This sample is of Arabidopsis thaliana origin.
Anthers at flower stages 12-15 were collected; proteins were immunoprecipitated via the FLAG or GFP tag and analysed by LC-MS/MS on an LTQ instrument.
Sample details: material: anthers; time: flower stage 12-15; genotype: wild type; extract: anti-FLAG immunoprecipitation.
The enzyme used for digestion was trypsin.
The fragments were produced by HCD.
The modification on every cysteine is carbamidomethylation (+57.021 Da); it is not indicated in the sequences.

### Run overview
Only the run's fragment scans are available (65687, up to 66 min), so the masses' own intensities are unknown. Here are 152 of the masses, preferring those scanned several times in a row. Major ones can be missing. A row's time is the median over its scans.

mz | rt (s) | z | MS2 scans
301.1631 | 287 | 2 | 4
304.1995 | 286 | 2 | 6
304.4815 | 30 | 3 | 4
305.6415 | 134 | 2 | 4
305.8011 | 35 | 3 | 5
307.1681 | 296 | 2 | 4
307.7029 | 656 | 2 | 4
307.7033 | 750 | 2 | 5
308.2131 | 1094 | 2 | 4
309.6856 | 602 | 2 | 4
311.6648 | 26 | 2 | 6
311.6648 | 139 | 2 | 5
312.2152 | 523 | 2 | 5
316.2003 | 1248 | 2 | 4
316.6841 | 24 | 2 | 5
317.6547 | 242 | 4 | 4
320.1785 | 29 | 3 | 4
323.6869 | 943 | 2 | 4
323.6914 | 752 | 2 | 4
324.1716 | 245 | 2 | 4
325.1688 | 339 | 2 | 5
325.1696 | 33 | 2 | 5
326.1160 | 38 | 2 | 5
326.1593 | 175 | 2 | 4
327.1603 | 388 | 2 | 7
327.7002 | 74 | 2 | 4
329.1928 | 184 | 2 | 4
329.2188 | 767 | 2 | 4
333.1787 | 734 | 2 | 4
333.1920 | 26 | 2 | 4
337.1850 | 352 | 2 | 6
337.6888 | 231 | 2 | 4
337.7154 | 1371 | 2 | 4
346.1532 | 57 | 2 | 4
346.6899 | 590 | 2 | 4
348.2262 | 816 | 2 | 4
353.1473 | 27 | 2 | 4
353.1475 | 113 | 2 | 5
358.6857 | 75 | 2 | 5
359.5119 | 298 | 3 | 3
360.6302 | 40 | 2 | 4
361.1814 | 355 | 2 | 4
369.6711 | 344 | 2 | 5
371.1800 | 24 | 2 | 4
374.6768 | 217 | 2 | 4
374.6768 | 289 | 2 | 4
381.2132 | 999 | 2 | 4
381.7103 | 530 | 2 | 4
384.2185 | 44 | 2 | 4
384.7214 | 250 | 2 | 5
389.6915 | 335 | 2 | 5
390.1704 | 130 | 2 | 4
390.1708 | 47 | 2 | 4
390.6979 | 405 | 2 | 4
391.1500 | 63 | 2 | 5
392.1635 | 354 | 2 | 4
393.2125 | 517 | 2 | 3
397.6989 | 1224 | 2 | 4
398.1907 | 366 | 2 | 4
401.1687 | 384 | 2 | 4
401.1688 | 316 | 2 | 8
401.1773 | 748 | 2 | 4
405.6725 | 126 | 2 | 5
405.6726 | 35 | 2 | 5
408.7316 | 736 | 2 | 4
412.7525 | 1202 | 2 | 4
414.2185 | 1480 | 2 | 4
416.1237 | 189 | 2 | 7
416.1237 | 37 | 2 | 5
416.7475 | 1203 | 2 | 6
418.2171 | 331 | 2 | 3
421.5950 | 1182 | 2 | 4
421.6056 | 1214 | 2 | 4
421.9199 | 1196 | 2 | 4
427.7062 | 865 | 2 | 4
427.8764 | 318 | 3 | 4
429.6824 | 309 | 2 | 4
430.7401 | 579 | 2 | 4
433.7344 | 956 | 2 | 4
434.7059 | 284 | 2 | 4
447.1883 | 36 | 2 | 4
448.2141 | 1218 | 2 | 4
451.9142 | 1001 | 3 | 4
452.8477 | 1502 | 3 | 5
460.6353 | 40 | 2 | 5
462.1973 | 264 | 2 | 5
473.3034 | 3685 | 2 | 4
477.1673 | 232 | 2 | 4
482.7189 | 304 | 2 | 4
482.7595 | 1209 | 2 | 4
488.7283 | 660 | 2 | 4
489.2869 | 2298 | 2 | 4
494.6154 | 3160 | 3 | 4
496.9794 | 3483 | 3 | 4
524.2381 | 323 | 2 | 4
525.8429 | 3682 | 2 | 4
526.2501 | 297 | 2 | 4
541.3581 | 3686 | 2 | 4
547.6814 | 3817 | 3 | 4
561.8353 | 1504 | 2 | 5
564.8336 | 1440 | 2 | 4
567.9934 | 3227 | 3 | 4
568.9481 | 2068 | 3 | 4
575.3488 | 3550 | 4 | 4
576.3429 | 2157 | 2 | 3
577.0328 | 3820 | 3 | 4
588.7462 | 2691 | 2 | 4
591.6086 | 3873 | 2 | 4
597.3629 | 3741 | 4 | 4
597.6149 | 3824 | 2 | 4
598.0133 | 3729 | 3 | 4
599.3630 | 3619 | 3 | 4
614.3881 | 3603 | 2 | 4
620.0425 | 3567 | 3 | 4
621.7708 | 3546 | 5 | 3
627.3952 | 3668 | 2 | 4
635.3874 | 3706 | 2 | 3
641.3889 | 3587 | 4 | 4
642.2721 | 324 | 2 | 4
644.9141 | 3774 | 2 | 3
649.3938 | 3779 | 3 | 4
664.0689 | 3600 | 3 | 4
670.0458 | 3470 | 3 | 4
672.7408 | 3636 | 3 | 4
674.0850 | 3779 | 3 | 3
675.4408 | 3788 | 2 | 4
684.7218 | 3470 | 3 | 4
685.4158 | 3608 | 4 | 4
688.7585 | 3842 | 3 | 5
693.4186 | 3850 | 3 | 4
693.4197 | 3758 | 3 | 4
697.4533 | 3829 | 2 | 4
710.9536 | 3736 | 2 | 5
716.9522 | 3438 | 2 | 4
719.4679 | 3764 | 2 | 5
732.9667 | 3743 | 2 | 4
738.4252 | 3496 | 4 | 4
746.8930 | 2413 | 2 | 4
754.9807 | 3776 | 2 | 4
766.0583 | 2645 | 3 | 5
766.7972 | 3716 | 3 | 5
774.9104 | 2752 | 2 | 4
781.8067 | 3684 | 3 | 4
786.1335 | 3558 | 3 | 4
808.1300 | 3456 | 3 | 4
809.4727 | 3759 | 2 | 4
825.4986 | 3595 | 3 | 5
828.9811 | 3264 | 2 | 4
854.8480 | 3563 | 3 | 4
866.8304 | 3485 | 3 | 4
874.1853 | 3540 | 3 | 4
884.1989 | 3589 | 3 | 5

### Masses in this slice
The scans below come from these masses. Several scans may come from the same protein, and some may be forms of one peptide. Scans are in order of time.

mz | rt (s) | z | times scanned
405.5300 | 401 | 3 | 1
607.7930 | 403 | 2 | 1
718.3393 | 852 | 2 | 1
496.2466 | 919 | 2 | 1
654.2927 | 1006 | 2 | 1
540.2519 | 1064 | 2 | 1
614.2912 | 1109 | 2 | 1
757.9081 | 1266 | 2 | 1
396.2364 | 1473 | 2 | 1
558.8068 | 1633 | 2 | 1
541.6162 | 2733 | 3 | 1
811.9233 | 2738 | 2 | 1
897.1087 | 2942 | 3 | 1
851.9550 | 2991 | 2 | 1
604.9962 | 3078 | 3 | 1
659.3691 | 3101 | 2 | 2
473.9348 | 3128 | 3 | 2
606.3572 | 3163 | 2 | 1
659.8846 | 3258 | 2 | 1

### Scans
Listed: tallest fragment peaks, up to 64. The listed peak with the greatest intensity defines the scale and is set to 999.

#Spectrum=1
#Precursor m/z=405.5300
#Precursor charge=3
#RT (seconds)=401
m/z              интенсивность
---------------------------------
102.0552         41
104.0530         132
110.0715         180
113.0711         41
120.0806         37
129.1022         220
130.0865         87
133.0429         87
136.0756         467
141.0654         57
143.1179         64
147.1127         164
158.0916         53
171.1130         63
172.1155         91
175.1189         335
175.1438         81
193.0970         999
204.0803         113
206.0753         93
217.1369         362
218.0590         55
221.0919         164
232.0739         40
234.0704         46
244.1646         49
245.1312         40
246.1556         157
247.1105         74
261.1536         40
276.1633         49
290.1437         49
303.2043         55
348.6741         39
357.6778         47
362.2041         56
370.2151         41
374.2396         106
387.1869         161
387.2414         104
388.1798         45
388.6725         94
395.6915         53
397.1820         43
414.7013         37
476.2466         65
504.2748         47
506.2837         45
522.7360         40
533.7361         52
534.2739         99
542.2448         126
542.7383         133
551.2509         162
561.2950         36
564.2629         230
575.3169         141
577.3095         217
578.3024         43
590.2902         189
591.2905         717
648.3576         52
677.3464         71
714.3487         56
Likeliest peptide: LGSENHTTEAR
Probability: 99%
Source protein: Uricase (At2g26230, O04420)
Peak identities:
175.1189 y(1) +R
246.1556 y(2) +A
476.2466 y(4) +TE
714.3487 y(6) +HT
357.6778 y(6)^2
414.7013 y(7)^2 +N
522.7360 y(9)^2 +SE
551.2509 y(10)^2 +G
171.1130 b(2) +LG
387.1869 b(4) +SE
158.0916 y(1)-17
348.6741 y(6)-18^2
542.2448 y(10)-18^2
542.7383 y(10)-17^2
143.1179 a(2)
102.0552 E immonium
110.0715 H immonium

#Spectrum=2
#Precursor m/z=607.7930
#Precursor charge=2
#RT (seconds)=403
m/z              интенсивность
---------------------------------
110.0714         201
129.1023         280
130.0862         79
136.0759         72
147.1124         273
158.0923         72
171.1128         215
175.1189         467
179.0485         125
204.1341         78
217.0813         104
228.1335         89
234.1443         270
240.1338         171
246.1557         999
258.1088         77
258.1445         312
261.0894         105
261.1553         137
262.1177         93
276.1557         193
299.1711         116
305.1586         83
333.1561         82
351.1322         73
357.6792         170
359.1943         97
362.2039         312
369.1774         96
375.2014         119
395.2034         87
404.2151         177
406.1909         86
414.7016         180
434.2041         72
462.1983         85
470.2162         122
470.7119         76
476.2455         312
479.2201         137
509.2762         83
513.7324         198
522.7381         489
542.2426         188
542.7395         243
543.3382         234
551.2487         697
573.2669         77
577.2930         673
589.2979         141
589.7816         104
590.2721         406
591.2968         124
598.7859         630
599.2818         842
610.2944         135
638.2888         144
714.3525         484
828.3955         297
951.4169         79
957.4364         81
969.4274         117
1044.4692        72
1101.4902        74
The same neutral mass as scan 1, in a different charge state and at about the same time. Shared peaks include scan 1's y(1), y(2), y(4), y(6), y(6)^2, y(7)^2, y(9)^2 and y(10)^2.
Likeliest peptide: LGSENHTTEAR
Probability: 99%
Source protein: Uricase (At2g26230, O04420)
Peak identities:
175.1189 y(1) +R
246.1557 y(2) +A
375.2014 y(3) +E
476.2455 y(4) +T
577.2930 y(5) +T
714.3525 y(6) +H
357.6792 y(6)^2
828.3955 y(7) +N
414.7016 y(7)^2
957.4364 y(8) +E
479.2201 y(8)^2
1044.4692 y(9) +S
522.7381 y(9)^2
1101.4902 y(10) +G
551.2487 y(10)^2
171.1128 b(2) +LG
258.1445 b(3) +S
638.2888 b(6) +ENH
969.4274 b(9) +TTE
158.0923 y(1)-17
406.1909 y(7)-17^2
470.2162 y(8)-18^2
470.7119 y(8)-17^2
513.7324 y(9)-18^2
542.2426 y(10)-18^2
542.7395 y(10)-17^2
240.1338 b(3)-18
369.1774 b(4)-18
951.4169 b(9)-18
610.2944 a(6)
598.7859 parent-18^2
599.2818 parent-17^2
217.0813 internal SE
110.0714 H immonium

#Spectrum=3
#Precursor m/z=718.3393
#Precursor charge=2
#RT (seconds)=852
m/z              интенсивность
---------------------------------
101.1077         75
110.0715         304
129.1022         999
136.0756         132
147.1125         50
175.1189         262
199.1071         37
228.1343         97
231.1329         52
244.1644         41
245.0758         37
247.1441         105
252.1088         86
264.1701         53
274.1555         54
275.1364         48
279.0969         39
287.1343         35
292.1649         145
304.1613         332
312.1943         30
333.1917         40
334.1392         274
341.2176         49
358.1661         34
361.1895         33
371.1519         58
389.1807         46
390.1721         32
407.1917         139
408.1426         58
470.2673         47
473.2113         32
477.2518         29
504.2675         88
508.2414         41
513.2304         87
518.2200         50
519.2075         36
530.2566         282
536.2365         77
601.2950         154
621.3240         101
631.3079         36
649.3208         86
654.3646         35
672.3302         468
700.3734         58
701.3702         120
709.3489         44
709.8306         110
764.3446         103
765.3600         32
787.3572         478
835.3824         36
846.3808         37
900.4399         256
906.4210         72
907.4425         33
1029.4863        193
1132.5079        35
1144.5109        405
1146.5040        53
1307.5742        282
Likeliest peptide: KYDEIDAAPEER
Probability: 99%
Source protein: Elongation factor Tu, chloroplastic (TUFA, P17745)
Peak identities:
175.1189 y(1) +R
304.1613 y(2) +E
530.2566 y(4) +PE
601.2950 y(5) +A
672.3302 y(6) +A
787.3572 y(7) +D
900.4399 y(8) +I
1029.4863 y(9) +E
1144.5109 y(10) +D
1307.5742 y(11) +Y
292.1649 b(2) +KY
407.1917 b(3) +D
536.2365 b(4) +E
649.3208 b(5) +I
764.3446 b(6) +D
835.3824 b(7) +A
906.4210 b(8) +A
1132.5079 b(10) +PE
287.1343 y(2)-17
513.2304 y(4)-17
274.1555 b(2)-18
275.1364 b(2)-17
389.1807 b(3)-18
518.2200 b(4)-18
519.2075 b(4)-17
631.3079 b(5)-18
101.1077 a(1)
264.1701 a(2)
508.2414 a(4)
621.3240 a(5)
709.8306 parent-17^2
245.0758 internal DE
279.0969 internal YD
408.1426 internal YDE
136.0756 Y immonium

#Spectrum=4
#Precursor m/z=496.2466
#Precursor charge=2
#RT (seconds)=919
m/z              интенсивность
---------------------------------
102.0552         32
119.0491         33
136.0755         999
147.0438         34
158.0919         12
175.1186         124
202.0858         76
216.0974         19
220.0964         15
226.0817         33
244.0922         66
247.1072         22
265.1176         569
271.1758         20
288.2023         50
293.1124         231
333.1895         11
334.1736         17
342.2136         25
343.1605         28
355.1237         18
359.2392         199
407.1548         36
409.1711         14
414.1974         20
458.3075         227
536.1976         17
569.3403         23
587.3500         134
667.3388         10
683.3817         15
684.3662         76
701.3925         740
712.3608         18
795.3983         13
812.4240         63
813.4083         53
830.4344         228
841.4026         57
Likeliest peptide: QDYEPAIR
Probability: 99%
Source protein: chorismate mutase (AT9943_LOCUS18837, A0A7G2FDR8)
Peak identities:
175.1186 y(1) +R
288.2023 y(2) +I
359.2392 y(3) +A
244.0922 b(2) +QD
407.1548 b(3) +Y
536.1976 b(4) +E
158.0919 y(1)-17
271.1758 y(2)-17
342.2136 y(3)-17
226.0817 b(2)-18
216.0974 a(2)
102.0552 E immonium
136.0755 Y immonium

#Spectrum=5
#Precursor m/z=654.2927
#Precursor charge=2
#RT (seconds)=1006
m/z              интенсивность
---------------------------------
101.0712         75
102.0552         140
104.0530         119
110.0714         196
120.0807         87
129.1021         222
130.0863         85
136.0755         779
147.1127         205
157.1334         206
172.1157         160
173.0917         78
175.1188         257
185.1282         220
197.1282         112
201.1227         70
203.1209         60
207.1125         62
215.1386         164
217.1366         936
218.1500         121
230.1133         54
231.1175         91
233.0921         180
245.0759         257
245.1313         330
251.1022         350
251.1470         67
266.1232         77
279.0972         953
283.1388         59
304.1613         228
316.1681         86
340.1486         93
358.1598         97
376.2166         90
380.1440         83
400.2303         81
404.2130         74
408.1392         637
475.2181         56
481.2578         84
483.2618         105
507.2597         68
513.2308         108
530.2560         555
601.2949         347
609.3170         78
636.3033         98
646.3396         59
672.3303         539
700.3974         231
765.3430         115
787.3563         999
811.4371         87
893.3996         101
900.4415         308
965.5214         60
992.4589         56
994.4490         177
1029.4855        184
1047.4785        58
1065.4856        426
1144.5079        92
Against scan 3, the neutral mass is about 128.09 Da lighter. Recurring here: that scan's y(2), y(4), y(5), y(6), y(7), y(8), y(9) and y(10). Shifted by that mass: that scan's b(3) to 279.0972 (b(2) here), b(4) to 408.1392 (b(3) here).
Likeliest peptide: YDEIDAAPEER
Probability: 99%
Source protein: Elongation factor Tu, chloroplastic (TUFA, P17745)
Peak identities:
175.1188 y(1) +R
304.1613 y(2) +E
530.2560 y(4) +PE
601.2949 y(5) +A
672.3303 y(6) +A
787.3563 y(7) +D
900.4415 y(8) +I
1029.4855 y(9) +E
1144.5079 y(10) +D
279.0972 b(2) +YD
408.1392 b(3) +E
513.2308 y(4)-17
251.1022 a(2)
380.1440 a(3)
245.0759 internal DE
340.1486 internal DEI-18
358.1598 internal DEI
102.0552 E immonium
136.0755 Y immonium

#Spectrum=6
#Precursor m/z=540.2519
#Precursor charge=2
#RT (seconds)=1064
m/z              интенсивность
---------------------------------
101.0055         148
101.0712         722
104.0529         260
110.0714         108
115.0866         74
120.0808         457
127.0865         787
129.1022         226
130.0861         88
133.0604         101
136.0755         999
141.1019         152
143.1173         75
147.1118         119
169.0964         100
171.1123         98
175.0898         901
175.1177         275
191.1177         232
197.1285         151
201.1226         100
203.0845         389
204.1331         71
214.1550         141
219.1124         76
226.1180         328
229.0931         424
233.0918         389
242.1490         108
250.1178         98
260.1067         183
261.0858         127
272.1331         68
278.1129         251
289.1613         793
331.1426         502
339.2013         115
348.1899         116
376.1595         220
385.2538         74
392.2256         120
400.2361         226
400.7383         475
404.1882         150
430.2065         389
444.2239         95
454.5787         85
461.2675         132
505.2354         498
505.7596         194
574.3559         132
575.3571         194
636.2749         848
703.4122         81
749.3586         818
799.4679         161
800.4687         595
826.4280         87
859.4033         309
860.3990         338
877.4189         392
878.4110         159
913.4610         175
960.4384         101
Likeliest peptide: AMQLMTDNR
Probability: 99%
Source protein: chorismate mutase (AT9943_LOCUS18837, A0A7G2FDR8)
Peak identities:
175.1177 y(1) +R
289.1613 y(2) +N
404.1882 y(3) +D
505.2354 y(4) +T
636.2749 y(5) +M
749.3586 y(6) +L
877.4189 y(7) +Q
203.0845 b(2) +AM
331.1426 b(3) +Q
444.2239 b(4) +L
272.1331 y(2)-17
859.4033 y(7)-18
860.3990 y(7)-17
430.2065 y(7)-18^2
175.0898 a(2)
214.1550 internal QL-28
242.1490 internal QL
260.1067 internal MQ
101.0712 Q immonium
104.0529 M immonium

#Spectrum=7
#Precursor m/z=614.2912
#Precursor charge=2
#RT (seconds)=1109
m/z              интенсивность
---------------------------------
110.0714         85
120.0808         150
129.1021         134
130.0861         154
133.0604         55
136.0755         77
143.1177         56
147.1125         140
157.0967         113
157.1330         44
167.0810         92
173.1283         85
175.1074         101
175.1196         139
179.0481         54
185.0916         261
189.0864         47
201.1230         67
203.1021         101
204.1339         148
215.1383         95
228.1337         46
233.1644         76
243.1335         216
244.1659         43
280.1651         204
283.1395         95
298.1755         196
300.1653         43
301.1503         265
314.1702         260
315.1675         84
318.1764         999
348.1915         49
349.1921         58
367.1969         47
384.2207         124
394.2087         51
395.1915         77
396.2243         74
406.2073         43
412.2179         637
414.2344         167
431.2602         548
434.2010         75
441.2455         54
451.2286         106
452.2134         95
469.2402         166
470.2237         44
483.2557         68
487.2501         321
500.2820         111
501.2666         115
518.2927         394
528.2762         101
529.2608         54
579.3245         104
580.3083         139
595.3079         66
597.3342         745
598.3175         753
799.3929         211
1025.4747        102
Likeliest peptide: TTDDTVYDAVK
Probability: 60%
Source protein: chorismate mutase (AT9943_LOCUS18837, A0A7G2FDR8), if the peptide is right
Peak identities:
147.1125 y(1) +K
595.3079 y(5)
1025.4747 y(9)
203.1021 b(2) +TT
129.1021 y(1)-18
130.0861 y(1)-17
414.2344 y(4)-18
185.0916 b(2)-18
175.1074 a(2)
136.0755 Y immonium

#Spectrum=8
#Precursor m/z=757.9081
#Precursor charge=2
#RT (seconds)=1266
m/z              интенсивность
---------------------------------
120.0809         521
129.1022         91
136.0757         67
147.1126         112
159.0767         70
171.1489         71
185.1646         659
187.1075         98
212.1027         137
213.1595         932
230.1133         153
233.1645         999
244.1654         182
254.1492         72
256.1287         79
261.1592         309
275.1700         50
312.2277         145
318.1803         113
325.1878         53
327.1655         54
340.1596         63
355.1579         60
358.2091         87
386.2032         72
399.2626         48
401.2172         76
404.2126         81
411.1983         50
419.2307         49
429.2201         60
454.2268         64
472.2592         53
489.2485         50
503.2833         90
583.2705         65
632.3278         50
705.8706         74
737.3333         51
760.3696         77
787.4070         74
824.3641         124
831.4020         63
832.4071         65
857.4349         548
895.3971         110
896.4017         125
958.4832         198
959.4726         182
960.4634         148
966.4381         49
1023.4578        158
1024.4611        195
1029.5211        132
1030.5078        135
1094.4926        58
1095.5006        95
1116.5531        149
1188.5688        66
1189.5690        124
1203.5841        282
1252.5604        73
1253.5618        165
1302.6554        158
Likeliest peptide: LVVSSATPQEVEQK
Probability: 99%
Source protein: chorismate mutase (AT9943_LOCUS18837, A0A7G2FDR8)
Peak identities:
147.1126 y(1) +K
275.1700 y(2) +Q
404.2126 y(3) +E
503.2833 y(4) +V
632.3278 y(5) +E
857.4349 y(7) +PQ
429.2201 y(7)^2
958.4832 y(8) +T
1029.5211 y(9) +A
1116.5531 y(10) +S
1203.5841 y(11) +S
1302.6554 y(12) +V
213.1595 b(2) +LV
312.2277 b(3) +V
399.2626 b(4) +S
129.1022 y(1)-18
386.2032 y(3)-18
185.1646 a(2)
327.1655 internal TPQ
355.1579 internal PQE
454.2268 internal PQEV
583.2705 internal PQEVE
Probably co-isolated: FIGTAGAASTM(+15.99)MNPK [z=2] - y(2) 244.1654, b(2) 261.1592, b(3) 318.1803, y(3) 358.2091, b(4) 419.2307, y(4) 489.2485, y(6) 737.3333, y(7) 824.3641, y(8) 895.3971, y(9) 966.4381, y(10) 1023.4578, y(11) 1094.4926, y(13) 1252.5604

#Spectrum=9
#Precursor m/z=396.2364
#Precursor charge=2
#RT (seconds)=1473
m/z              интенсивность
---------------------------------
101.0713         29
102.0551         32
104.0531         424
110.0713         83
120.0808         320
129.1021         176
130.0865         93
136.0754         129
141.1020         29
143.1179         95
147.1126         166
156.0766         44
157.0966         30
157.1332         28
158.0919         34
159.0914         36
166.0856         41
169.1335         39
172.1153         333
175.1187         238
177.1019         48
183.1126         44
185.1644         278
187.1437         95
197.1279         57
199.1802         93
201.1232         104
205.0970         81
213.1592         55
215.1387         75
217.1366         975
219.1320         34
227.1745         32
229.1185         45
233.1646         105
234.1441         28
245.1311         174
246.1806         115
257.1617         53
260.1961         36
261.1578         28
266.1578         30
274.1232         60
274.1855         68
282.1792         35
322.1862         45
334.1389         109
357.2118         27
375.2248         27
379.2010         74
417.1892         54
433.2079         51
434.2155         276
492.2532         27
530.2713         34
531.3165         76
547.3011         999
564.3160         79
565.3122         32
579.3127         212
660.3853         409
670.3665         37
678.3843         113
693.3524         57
Likeliest peptide: IVGFEVK
Probability: 75%
Source protein: chorismate mutase (AT9943_LOCUS18837, A0A7G2FDR8) (or a close relative), if the peptide is right
Peak identities:
147.1126 y(1) +K
246.1806 y(2) +V
375.2248 y(3) +E
579.3127 y(5) +GF
678.3843 y(6) +V
213.1592 b(2) +IV
129.1021 y(1)-18
130.0865 y(1)-17
357.2118 y(3)-18
185.1644 a(2)
102.0551 E immonium
120.0808 F immonium

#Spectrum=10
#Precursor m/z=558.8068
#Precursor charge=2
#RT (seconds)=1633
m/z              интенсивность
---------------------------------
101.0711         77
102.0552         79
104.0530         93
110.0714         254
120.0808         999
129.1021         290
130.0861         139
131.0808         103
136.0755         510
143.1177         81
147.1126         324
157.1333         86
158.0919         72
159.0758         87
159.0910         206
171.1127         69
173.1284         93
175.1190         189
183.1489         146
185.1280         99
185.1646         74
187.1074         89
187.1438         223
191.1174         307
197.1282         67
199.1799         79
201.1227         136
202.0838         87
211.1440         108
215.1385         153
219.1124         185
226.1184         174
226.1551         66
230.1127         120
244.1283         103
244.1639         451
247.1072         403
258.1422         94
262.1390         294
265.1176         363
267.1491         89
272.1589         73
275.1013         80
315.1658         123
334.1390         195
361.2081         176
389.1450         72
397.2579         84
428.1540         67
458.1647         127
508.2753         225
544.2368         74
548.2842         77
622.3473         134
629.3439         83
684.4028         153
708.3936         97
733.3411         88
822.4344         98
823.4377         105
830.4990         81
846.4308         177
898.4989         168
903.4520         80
Likeliest peptide: FADVSSIHLK
Probability: 99%
Source protein: Uricase (At2g26230, O04420)
Peak identities:
147.1126 y(1) +K
397.2579 y(3) +HL
684.4028 y(6) +SSI
898.4989 y(8) +DV
219.1124 b(2) +FA
334.1390 b(3) +D
129.1021 y(1)-18
130.0861 y(1)-17
191.1174 a(2)
110.0714 H immonium
120.0808 F immonium

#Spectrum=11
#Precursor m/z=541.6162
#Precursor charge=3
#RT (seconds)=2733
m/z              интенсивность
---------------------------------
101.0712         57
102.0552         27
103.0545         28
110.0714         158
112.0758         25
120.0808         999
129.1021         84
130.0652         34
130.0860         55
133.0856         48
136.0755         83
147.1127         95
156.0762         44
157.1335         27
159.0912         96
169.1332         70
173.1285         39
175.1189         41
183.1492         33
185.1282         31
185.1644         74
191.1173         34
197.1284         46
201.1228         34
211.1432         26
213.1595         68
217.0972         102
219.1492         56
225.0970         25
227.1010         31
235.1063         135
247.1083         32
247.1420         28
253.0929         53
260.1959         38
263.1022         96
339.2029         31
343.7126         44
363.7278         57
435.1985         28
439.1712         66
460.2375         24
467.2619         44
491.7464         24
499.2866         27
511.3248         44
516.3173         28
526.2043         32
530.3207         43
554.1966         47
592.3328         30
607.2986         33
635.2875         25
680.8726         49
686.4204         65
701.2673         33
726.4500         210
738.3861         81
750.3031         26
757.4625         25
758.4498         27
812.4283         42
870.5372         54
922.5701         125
Likeliest peptide: FDWDHPVPLQQIK
Probability: 99%
Source protein: UDP-glucose 6-dehydrogenase 1 (UGD1, Q9FZE1)
Peak identities:
147.1127 y(1) +K
260.1959 y(2) +I
516.3173 y(4) +QQ
726.4500 y(6) +PL
363.7278 y(6)^2
922.5701 y(8) +PV
530.3207 y(9)^2 +H
680.8726 y(11)^2 +WD
738.3861 y(12)^2 +D
263.1022 b(2) +FD
701.2673 b(5) +WDH
129.1021 y(1)-18
130.0860 y(1)-17
499.2866 y(4)-17
235.1063 a(2)
169.1332 internal PV-28
183.1492 internal PL-28
197.1284 internal PV
211.1432 internal PL
225.0970 internal DH-28
253.0929 internal DH
339.2029 internal PLQ
439.1712 internal WDH
467.2619 internal PLQQ
554.1966 internal DWDH
101.0712 Q immonium
110.0714 H immonium
120.0808 F immonium
159.0912 W immonium

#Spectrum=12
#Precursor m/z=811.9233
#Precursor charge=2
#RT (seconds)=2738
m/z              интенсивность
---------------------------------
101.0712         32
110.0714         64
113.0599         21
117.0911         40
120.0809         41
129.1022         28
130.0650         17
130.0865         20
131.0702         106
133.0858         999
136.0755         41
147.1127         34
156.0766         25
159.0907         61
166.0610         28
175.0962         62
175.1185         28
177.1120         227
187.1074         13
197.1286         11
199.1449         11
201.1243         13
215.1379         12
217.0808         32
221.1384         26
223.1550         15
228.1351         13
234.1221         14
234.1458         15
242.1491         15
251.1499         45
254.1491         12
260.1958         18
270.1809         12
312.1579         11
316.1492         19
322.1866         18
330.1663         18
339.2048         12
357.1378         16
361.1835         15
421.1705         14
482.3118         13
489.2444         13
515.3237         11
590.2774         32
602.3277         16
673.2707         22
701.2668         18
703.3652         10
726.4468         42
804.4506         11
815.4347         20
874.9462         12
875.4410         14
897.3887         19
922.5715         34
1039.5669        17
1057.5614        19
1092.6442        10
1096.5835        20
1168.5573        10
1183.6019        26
Same neutral mass as scan 11, at another charge and at about the same time. The peaks in common include that scan's b(5), y(1), y(2), y(6) and y(8).
Likeliest peptide: FDWDHPVPLQQIK
Probability: 90%
Source protein: UDP-glucose 6-dehydrogenase 1 (UGD1, Q9FZE1)
Peak identities:
147.1127 y(1) +K
260.1958 y(2) +I
726.4468 y(6)
922.5715 y(8) +PV
701.2668 b(5)
897.3887 b(7) +PV
129.1022 y(1)-18
130.0865 y(1)-17
673.2707 a(5)
101.0712 Q immonium
110.0714 H immonium
120.0809 F immonium
159.0907 W immonium

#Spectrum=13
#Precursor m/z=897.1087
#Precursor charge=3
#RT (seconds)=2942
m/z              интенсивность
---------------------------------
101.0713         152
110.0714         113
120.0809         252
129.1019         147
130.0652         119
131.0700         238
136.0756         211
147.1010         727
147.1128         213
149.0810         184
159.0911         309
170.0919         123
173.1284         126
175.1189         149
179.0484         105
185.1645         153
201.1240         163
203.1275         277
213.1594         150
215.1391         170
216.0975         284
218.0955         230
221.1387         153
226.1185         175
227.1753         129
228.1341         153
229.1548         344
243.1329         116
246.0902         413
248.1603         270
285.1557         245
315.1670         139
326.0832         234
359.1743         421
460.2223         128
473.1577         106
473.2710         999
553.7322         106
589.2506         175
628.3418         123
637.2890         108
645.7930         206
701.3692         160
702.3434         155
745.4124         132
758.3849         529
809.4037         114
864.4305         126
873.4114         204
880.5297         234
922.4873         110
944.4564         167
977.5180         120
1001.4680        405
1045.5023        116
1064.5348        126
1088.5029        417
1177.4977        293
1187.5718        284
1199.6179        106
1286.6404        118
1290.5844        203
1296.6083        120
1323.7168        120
Likeliest peptide: NMITGAAQM(+15.99)DGAILVVSGADGPMPQTK
Probability: 99%
Source protein: Elongation factor Tu, chloroplastic (TUFA, P17745)
Peak identities:
147.1128 y(1) +K
248.1603 y(2) +T
473.2710 y(4) +PQ
701.3692 y(6) +PM
758.3849 y(7) +G
873.4114 y(8) +D
944.4564 y(9) +A
1001.4680 y(10) +G
1088.5029 y(11) +S
1187.5718 y(12) +V
1286.6404 y(13) +V
246.0902 b(2) +NM
359.1743 b(3) +I
460.2223 b(4) +T
1177.4977 b(12)
1290.5844 b(13) +I
129.1019 y(1)-18
228.1341 y(4)-18^2
218.0955 a(2)
185.1645 internal LV-28
213.1594 internal LV
215.1391 internal IT
216.0975 internal SGA
226.1185 internal PQ
227.1753 internal IL
315.1670 internal VSGA
101.0713 Q immonium

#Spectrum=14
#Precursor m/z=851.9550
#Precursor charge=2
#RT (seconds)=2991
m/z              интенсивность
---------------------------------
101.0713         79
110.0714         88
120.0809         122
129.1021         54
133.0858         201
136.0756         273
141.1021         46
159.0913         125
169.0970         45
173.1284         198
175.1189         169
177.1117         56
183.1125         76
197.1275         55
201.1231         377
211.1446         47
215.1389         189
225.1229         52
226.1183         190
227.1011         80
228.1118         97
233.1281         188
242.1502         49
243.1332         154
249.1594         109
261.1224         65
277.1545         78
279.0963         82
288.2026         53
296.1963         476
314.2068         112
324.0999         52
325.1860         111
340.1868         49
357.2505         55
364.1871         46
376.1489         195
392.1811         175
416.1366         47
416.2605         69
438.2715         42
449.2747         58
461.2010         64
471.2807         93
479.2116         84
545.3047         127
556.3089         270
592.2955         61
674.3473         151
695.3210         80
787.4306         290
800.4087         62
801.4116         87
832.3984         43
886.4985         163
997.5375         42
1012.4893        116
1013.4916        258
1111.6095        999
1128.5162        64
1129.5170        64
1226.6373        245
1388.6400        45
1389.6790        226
Likeliest peptide: LSIYDPQVLEEQIR
Probability: 99%
Source protein: UDP-glucose 6-dehydrogenase 1 (UGD1, Q9FZE1)
Peak identities:
175.1189 y(1) +R
288.2026 y(2) +I
416.2605 y(3) +Q
545.3047 y(4) +E
674.3473 y(5) +E
787.4306 y(6) +L
886.4985 y(7) +V
1111.6095 y(9) +PQ
556.3089 y(9)^2
1226.6373 y(10) +D
201.1231 b(2) +LS
314.2068 b(3) +I
592.2955 b(5) +YD
997.5375 y(8)-17
183.1125 b(2)-18
296.1963 b(3)-18
173.1284 a(2)
215.1389 internal LE-28
225.1229 internal LE-18
226.1183 internal PQ
242.1502 internal QI
243.1332 internal LE
249.1594 internal IY-28
277.1545 internal IY
279.0963 internal YD
325.1860 internal PQV
364.1871 internal SIY
376.1489 internal YDP
392.1811 internal IYD
438.2715 internal PQVL
479.2116 internal SIYD
101.0713 Q immonium
136.0756 Y immonium

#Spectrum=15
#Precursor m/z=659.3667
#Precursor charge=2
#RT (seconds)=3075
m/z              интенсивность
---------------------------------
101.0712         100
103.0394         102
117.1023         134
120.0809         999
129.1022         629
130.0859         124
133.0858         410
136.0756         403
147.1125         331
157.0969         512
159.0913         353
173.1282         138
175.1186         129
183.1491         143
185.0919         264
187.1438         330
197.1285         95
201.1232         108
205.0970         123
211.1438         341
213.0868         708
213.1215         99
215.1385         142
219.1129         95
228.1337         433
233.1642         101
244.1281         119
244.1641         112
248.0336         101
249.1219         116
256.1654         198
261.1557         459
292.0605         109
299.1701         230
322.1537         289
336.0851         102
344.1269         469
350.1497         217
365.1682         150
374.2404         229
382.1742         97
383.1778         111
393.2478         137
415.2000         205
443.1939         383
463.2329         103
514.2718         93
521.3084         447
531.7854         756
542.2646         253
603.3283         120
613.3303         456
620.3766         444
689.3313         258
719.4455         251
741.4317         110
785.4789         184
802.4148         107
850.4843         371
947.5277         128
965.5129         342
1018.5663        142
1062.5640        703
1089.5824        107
Likeliest peptide: VGVPDMVVFLNK
Probability: 99%
Source protein: Elongation factor Tu, chloroplastic (TUFA, P17745)
Peak identities:
147.1125 y(1) +K
261.1557 y(2) +N
374.2404 y(3) +L
521.3084 y(4) +F
620.3766 y(5) +V
719.4455 y(6) +V
850.4843 y(7) +M
965.5129 y(8) +D
1062.5640 y(9) +P
531.7854 y(9)^2
157.0969 b(2) +VG
256.1654 b(3) +V
130.0859 y(1)-17
244.1281 y(2)-17
129.1022 a(2)
185.0919 internal PD-28
197.1285 internal VP
213.0868 internal PD
228.1337 internal LN
344.1269 internal PDM
443.1939 internal VPDM
542.2646 internal PDMVV
689.3313 internal PDMVVF
120.0809 F immonium

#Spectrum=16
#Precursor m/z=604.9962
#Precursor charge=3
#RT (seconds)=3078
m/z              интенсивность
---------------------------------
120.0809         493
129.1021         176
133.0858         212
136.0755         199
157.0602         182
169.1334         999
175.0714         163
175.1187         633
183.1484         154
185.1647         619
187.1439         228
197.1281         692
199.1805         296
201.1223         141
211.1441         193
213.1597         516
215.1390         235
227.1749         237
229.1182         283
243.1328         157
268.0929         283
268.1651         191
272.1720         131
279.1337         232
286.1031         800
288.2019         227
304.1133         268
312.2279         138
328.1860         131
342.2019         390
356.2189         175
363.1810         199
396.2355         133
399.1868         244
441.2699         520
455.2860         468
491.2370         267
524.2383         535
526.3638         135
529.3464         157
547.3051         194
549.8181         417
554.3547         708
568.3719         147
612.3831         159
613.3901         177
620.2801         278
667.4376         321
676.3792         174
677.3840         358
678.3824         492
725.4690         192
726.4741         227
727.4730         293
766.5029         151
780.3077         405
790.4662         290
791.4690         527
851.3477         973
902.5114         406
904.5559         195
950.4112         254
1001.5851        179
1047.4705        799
Likeliest peptide: IVVELIVPVACEQGMR
Probability: 99%
Source protein: Elongation factor Tu, chloroplastic (TUFA, P17745)
Peak identities:
175.1187 y(1) +R
363.1810 y(3) +GM
491.2370 y(4) +Q
620.2801 y(5) +E
780.3077 y(6) +C
851.3477 y(7) +A
950.4112 y(8) +V
1047.4705 y(9) +P
524.2383 y(9)^2
213.1597 b(2) +IV
312.2279 b(3) +V
441.2699 b(4) +E
554.3547 b(5) +L
667.4376 b(6) +I
766.5029 b(7) +V
185.1647 a(2)
268.1651 internal PVA
328.1860 internal VVE
342.2019 internal VEL
356.2189 internal ELI
455.2860 internal VELI

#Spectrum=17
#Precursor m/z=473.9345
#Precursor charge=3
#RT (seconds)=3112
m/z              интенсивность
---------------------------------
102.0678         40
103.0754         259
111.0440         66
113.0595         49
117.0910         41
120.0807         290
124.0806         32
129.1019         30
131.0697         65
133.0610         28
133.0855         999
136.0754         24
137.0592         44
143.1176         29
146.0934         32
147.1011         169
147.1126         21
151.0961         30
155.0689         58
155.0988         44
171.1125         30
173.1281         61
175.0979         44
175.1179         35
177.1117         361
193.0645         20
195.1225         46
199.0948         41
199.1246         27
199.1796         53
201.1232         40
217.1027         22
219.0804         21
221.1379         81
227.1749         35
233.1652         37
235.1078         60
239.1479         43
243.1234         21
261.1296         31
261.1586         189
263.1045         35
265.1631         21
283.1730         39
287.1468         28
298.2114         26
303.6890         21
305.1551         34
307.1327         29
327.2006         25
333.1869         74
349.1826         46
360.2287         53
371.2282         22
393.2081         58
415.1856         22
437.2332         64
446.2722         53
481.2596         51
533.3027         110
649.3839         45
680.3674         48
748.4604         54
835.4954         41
Likeliest peptide: LLAVEDVFSITGR
Probability: 85%
Source protein: Elongation factor Tu, chloroplastic (TUFA, P17745)
Peak identities:
175.1179 y(1) +R
333.1869 y(3) +TG
446.2722 y(4) +I
533.3027 y(5) +S
680.3674 y(6) +F
227.1749 b(2) +LL
298.2114 b(3) +A
199.1796 a(2)
120.0807 F immonium

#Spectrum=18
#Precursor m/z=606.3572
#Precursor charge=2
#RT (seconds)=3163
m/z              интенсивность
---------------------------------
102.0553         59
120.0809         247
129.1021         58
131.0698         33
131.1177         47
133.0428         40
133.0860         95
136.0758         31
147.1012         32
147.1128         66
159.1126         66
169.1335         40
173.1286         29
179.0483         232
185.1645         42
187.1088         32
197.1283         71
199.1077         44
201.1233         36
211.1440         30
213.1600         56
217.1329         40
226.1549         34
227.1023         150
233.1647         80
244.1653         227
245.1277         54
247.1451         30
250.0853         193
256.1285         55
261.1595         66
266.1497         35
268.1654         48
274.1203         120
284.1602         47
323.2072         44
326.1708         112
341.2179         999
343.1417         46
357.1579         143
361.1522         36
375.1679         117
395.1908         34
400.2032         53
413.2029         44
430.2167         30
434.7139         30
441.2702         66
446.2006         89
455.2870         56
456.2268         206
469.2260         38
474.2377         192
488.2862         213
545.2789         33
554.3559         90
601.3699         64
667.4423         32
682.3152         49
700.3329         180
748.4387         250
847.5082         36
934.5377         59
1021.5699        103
Relative to scan 16, this peptide measures about 601.27 Da lighter. Recurring here: that scan's b(2), b(4), b(5) and b(6). Moved by the same mass: scan 16's y(7) to 250.0853 (y(2) here).
Likeliest peptide: IVVELIVPVAC
Probability: 90%
Source protein: Elongation factor Tu, chloroplastic (TUFA, P17745)
Peak identities:
179.0483 y(1) +C
250.0853 y(2) +A
545.2789 y(5) +VPV
213.1600 b(2) +IV
441.2702 b(4) +VE
554.3559 b(5) +L
667.4423 b(6) +I
185.1645 a(2)
102.0553 E immonium
133.0428 C(cam) immonium

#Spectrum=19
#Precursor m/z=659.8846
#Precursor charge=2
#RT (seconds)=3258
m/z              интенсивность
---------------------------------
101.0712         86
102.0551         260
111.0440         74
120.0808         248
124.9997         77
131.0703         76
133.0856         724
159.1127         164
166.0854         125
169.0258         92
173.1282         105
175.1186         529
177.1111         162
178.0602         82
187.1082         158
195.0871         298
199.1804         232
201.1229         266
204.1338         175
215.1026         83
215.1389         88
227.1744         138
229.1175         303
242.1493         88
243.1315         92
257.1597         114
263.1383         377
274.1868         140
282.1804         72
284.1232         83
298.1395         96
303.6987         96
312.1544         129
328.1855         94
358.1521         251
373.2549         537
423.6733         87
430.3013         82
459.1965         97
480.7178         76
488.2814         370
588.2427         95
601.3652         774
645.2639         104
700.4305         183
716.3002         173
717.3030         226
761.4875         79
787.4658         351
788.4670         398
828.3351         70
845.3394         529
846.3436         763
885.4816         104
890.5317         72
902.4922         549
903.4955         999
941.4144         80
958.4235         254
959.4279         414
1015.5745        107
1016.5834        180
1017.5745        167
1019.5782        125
Likeliest peptide: LSVEEFAILIGK
Probability: 90%
Source protein: Uricase (At2g26230, O04420)
Peak identities:
204.1338 y(2) +GK
430.3013 y(4) +LI
761.4875 y(7) +FAI
890.5317 y(8) +E
1019.5782 y(9) +E
201.1229 b(2) +LS
187.1082 y(2)-17
282.1804 b(3)-18
173.1282 a(2)
102.0551 E immonium
120.0808 F immonium

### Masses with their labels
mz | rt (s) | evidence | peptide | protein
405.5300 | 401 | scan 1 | LGSENHTTEAR | At2g26230
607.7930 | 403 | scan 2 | LGSENHTTEAR | At2g26230
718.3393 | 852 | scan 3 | KYDEIDAAPEER | TUFA
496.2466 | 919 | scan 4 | QDYEPAIR | chorismate mutase (A0A7G2FDR8)
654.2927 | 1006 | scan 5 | YDEIDAAPEER | TUFA
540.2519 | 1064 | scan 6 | AMQLMTDNR | chorismate mutase (A0A7G2FDR8)
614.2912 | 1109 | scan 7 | TTDDTVYDAVK (uncertain) | chorismate mutase (A0A7G2FDR8), if the peptide is right
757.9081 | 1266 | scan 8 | LVVSSATPQEVEQK | chorismate mutase (A0A7G2FDR8)
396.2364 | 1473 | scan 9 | IVGFEVK (uncertain) | chorismate mutase (A0A7G2FDR8) (or a close relative), if the peptide is right
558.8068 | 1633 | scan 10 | FADVSSIHLK | At2g26230
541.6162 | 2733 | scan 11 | FDWDHPVPLQQIK | UGD1
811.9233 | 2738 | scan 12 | FDWDHPVPLQQIK | UGD1
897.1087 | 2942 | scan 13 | NMITGAAQM(+15.99)DGAILVVSGADGPMPQTK | TUFA
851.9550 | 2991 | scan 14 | LSIYDPQVLEEQIR | UGD1
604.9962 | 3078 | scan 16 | IVVELIVPVACEQGMR | TUFA
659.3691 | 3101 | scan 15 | VGVPDMVVFLNK | TUFA
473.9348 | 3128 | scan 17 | LLAVEDVFSITGR | TUFA
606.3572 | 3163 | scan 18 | IVVELIVPVAC | TUFA
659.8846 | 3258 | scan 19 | LSVEEFAILIGK | At2g26230

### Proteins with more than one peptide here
- Scans 1, 2, 10 and 19: 3 peptides of Uricase (At2g26230, O04420). These scans cover residues 81-92, 129-139 and 252-261 of its 309 residues.
- Scans 3, 5, 13, 15, 16, 17 and 18: 7 peptides of Elongation factor Tu, chloroplastic (TUFA, P17745). These scans cover residues 113-124, 158-184, 193-204, 289-301 and 441-456 of its 476 residues.
- Scans 4, 6 and 8: 3 peptides of chorismate mutase (AT9943_LOCUS18837, A0A7G2FDR8). These scans cover residues 177-184, 434-442 and 723-736 of its 1133 residues. Scans 7 and 9 may belong here too.
- Scans 11, 12 and 14: 2 peptides of UDP-glucose 6-dehydrogenase 1 (UGD1, Q9FZE1). These scans cover residues 360-373 and 381-393 of its 481 residues.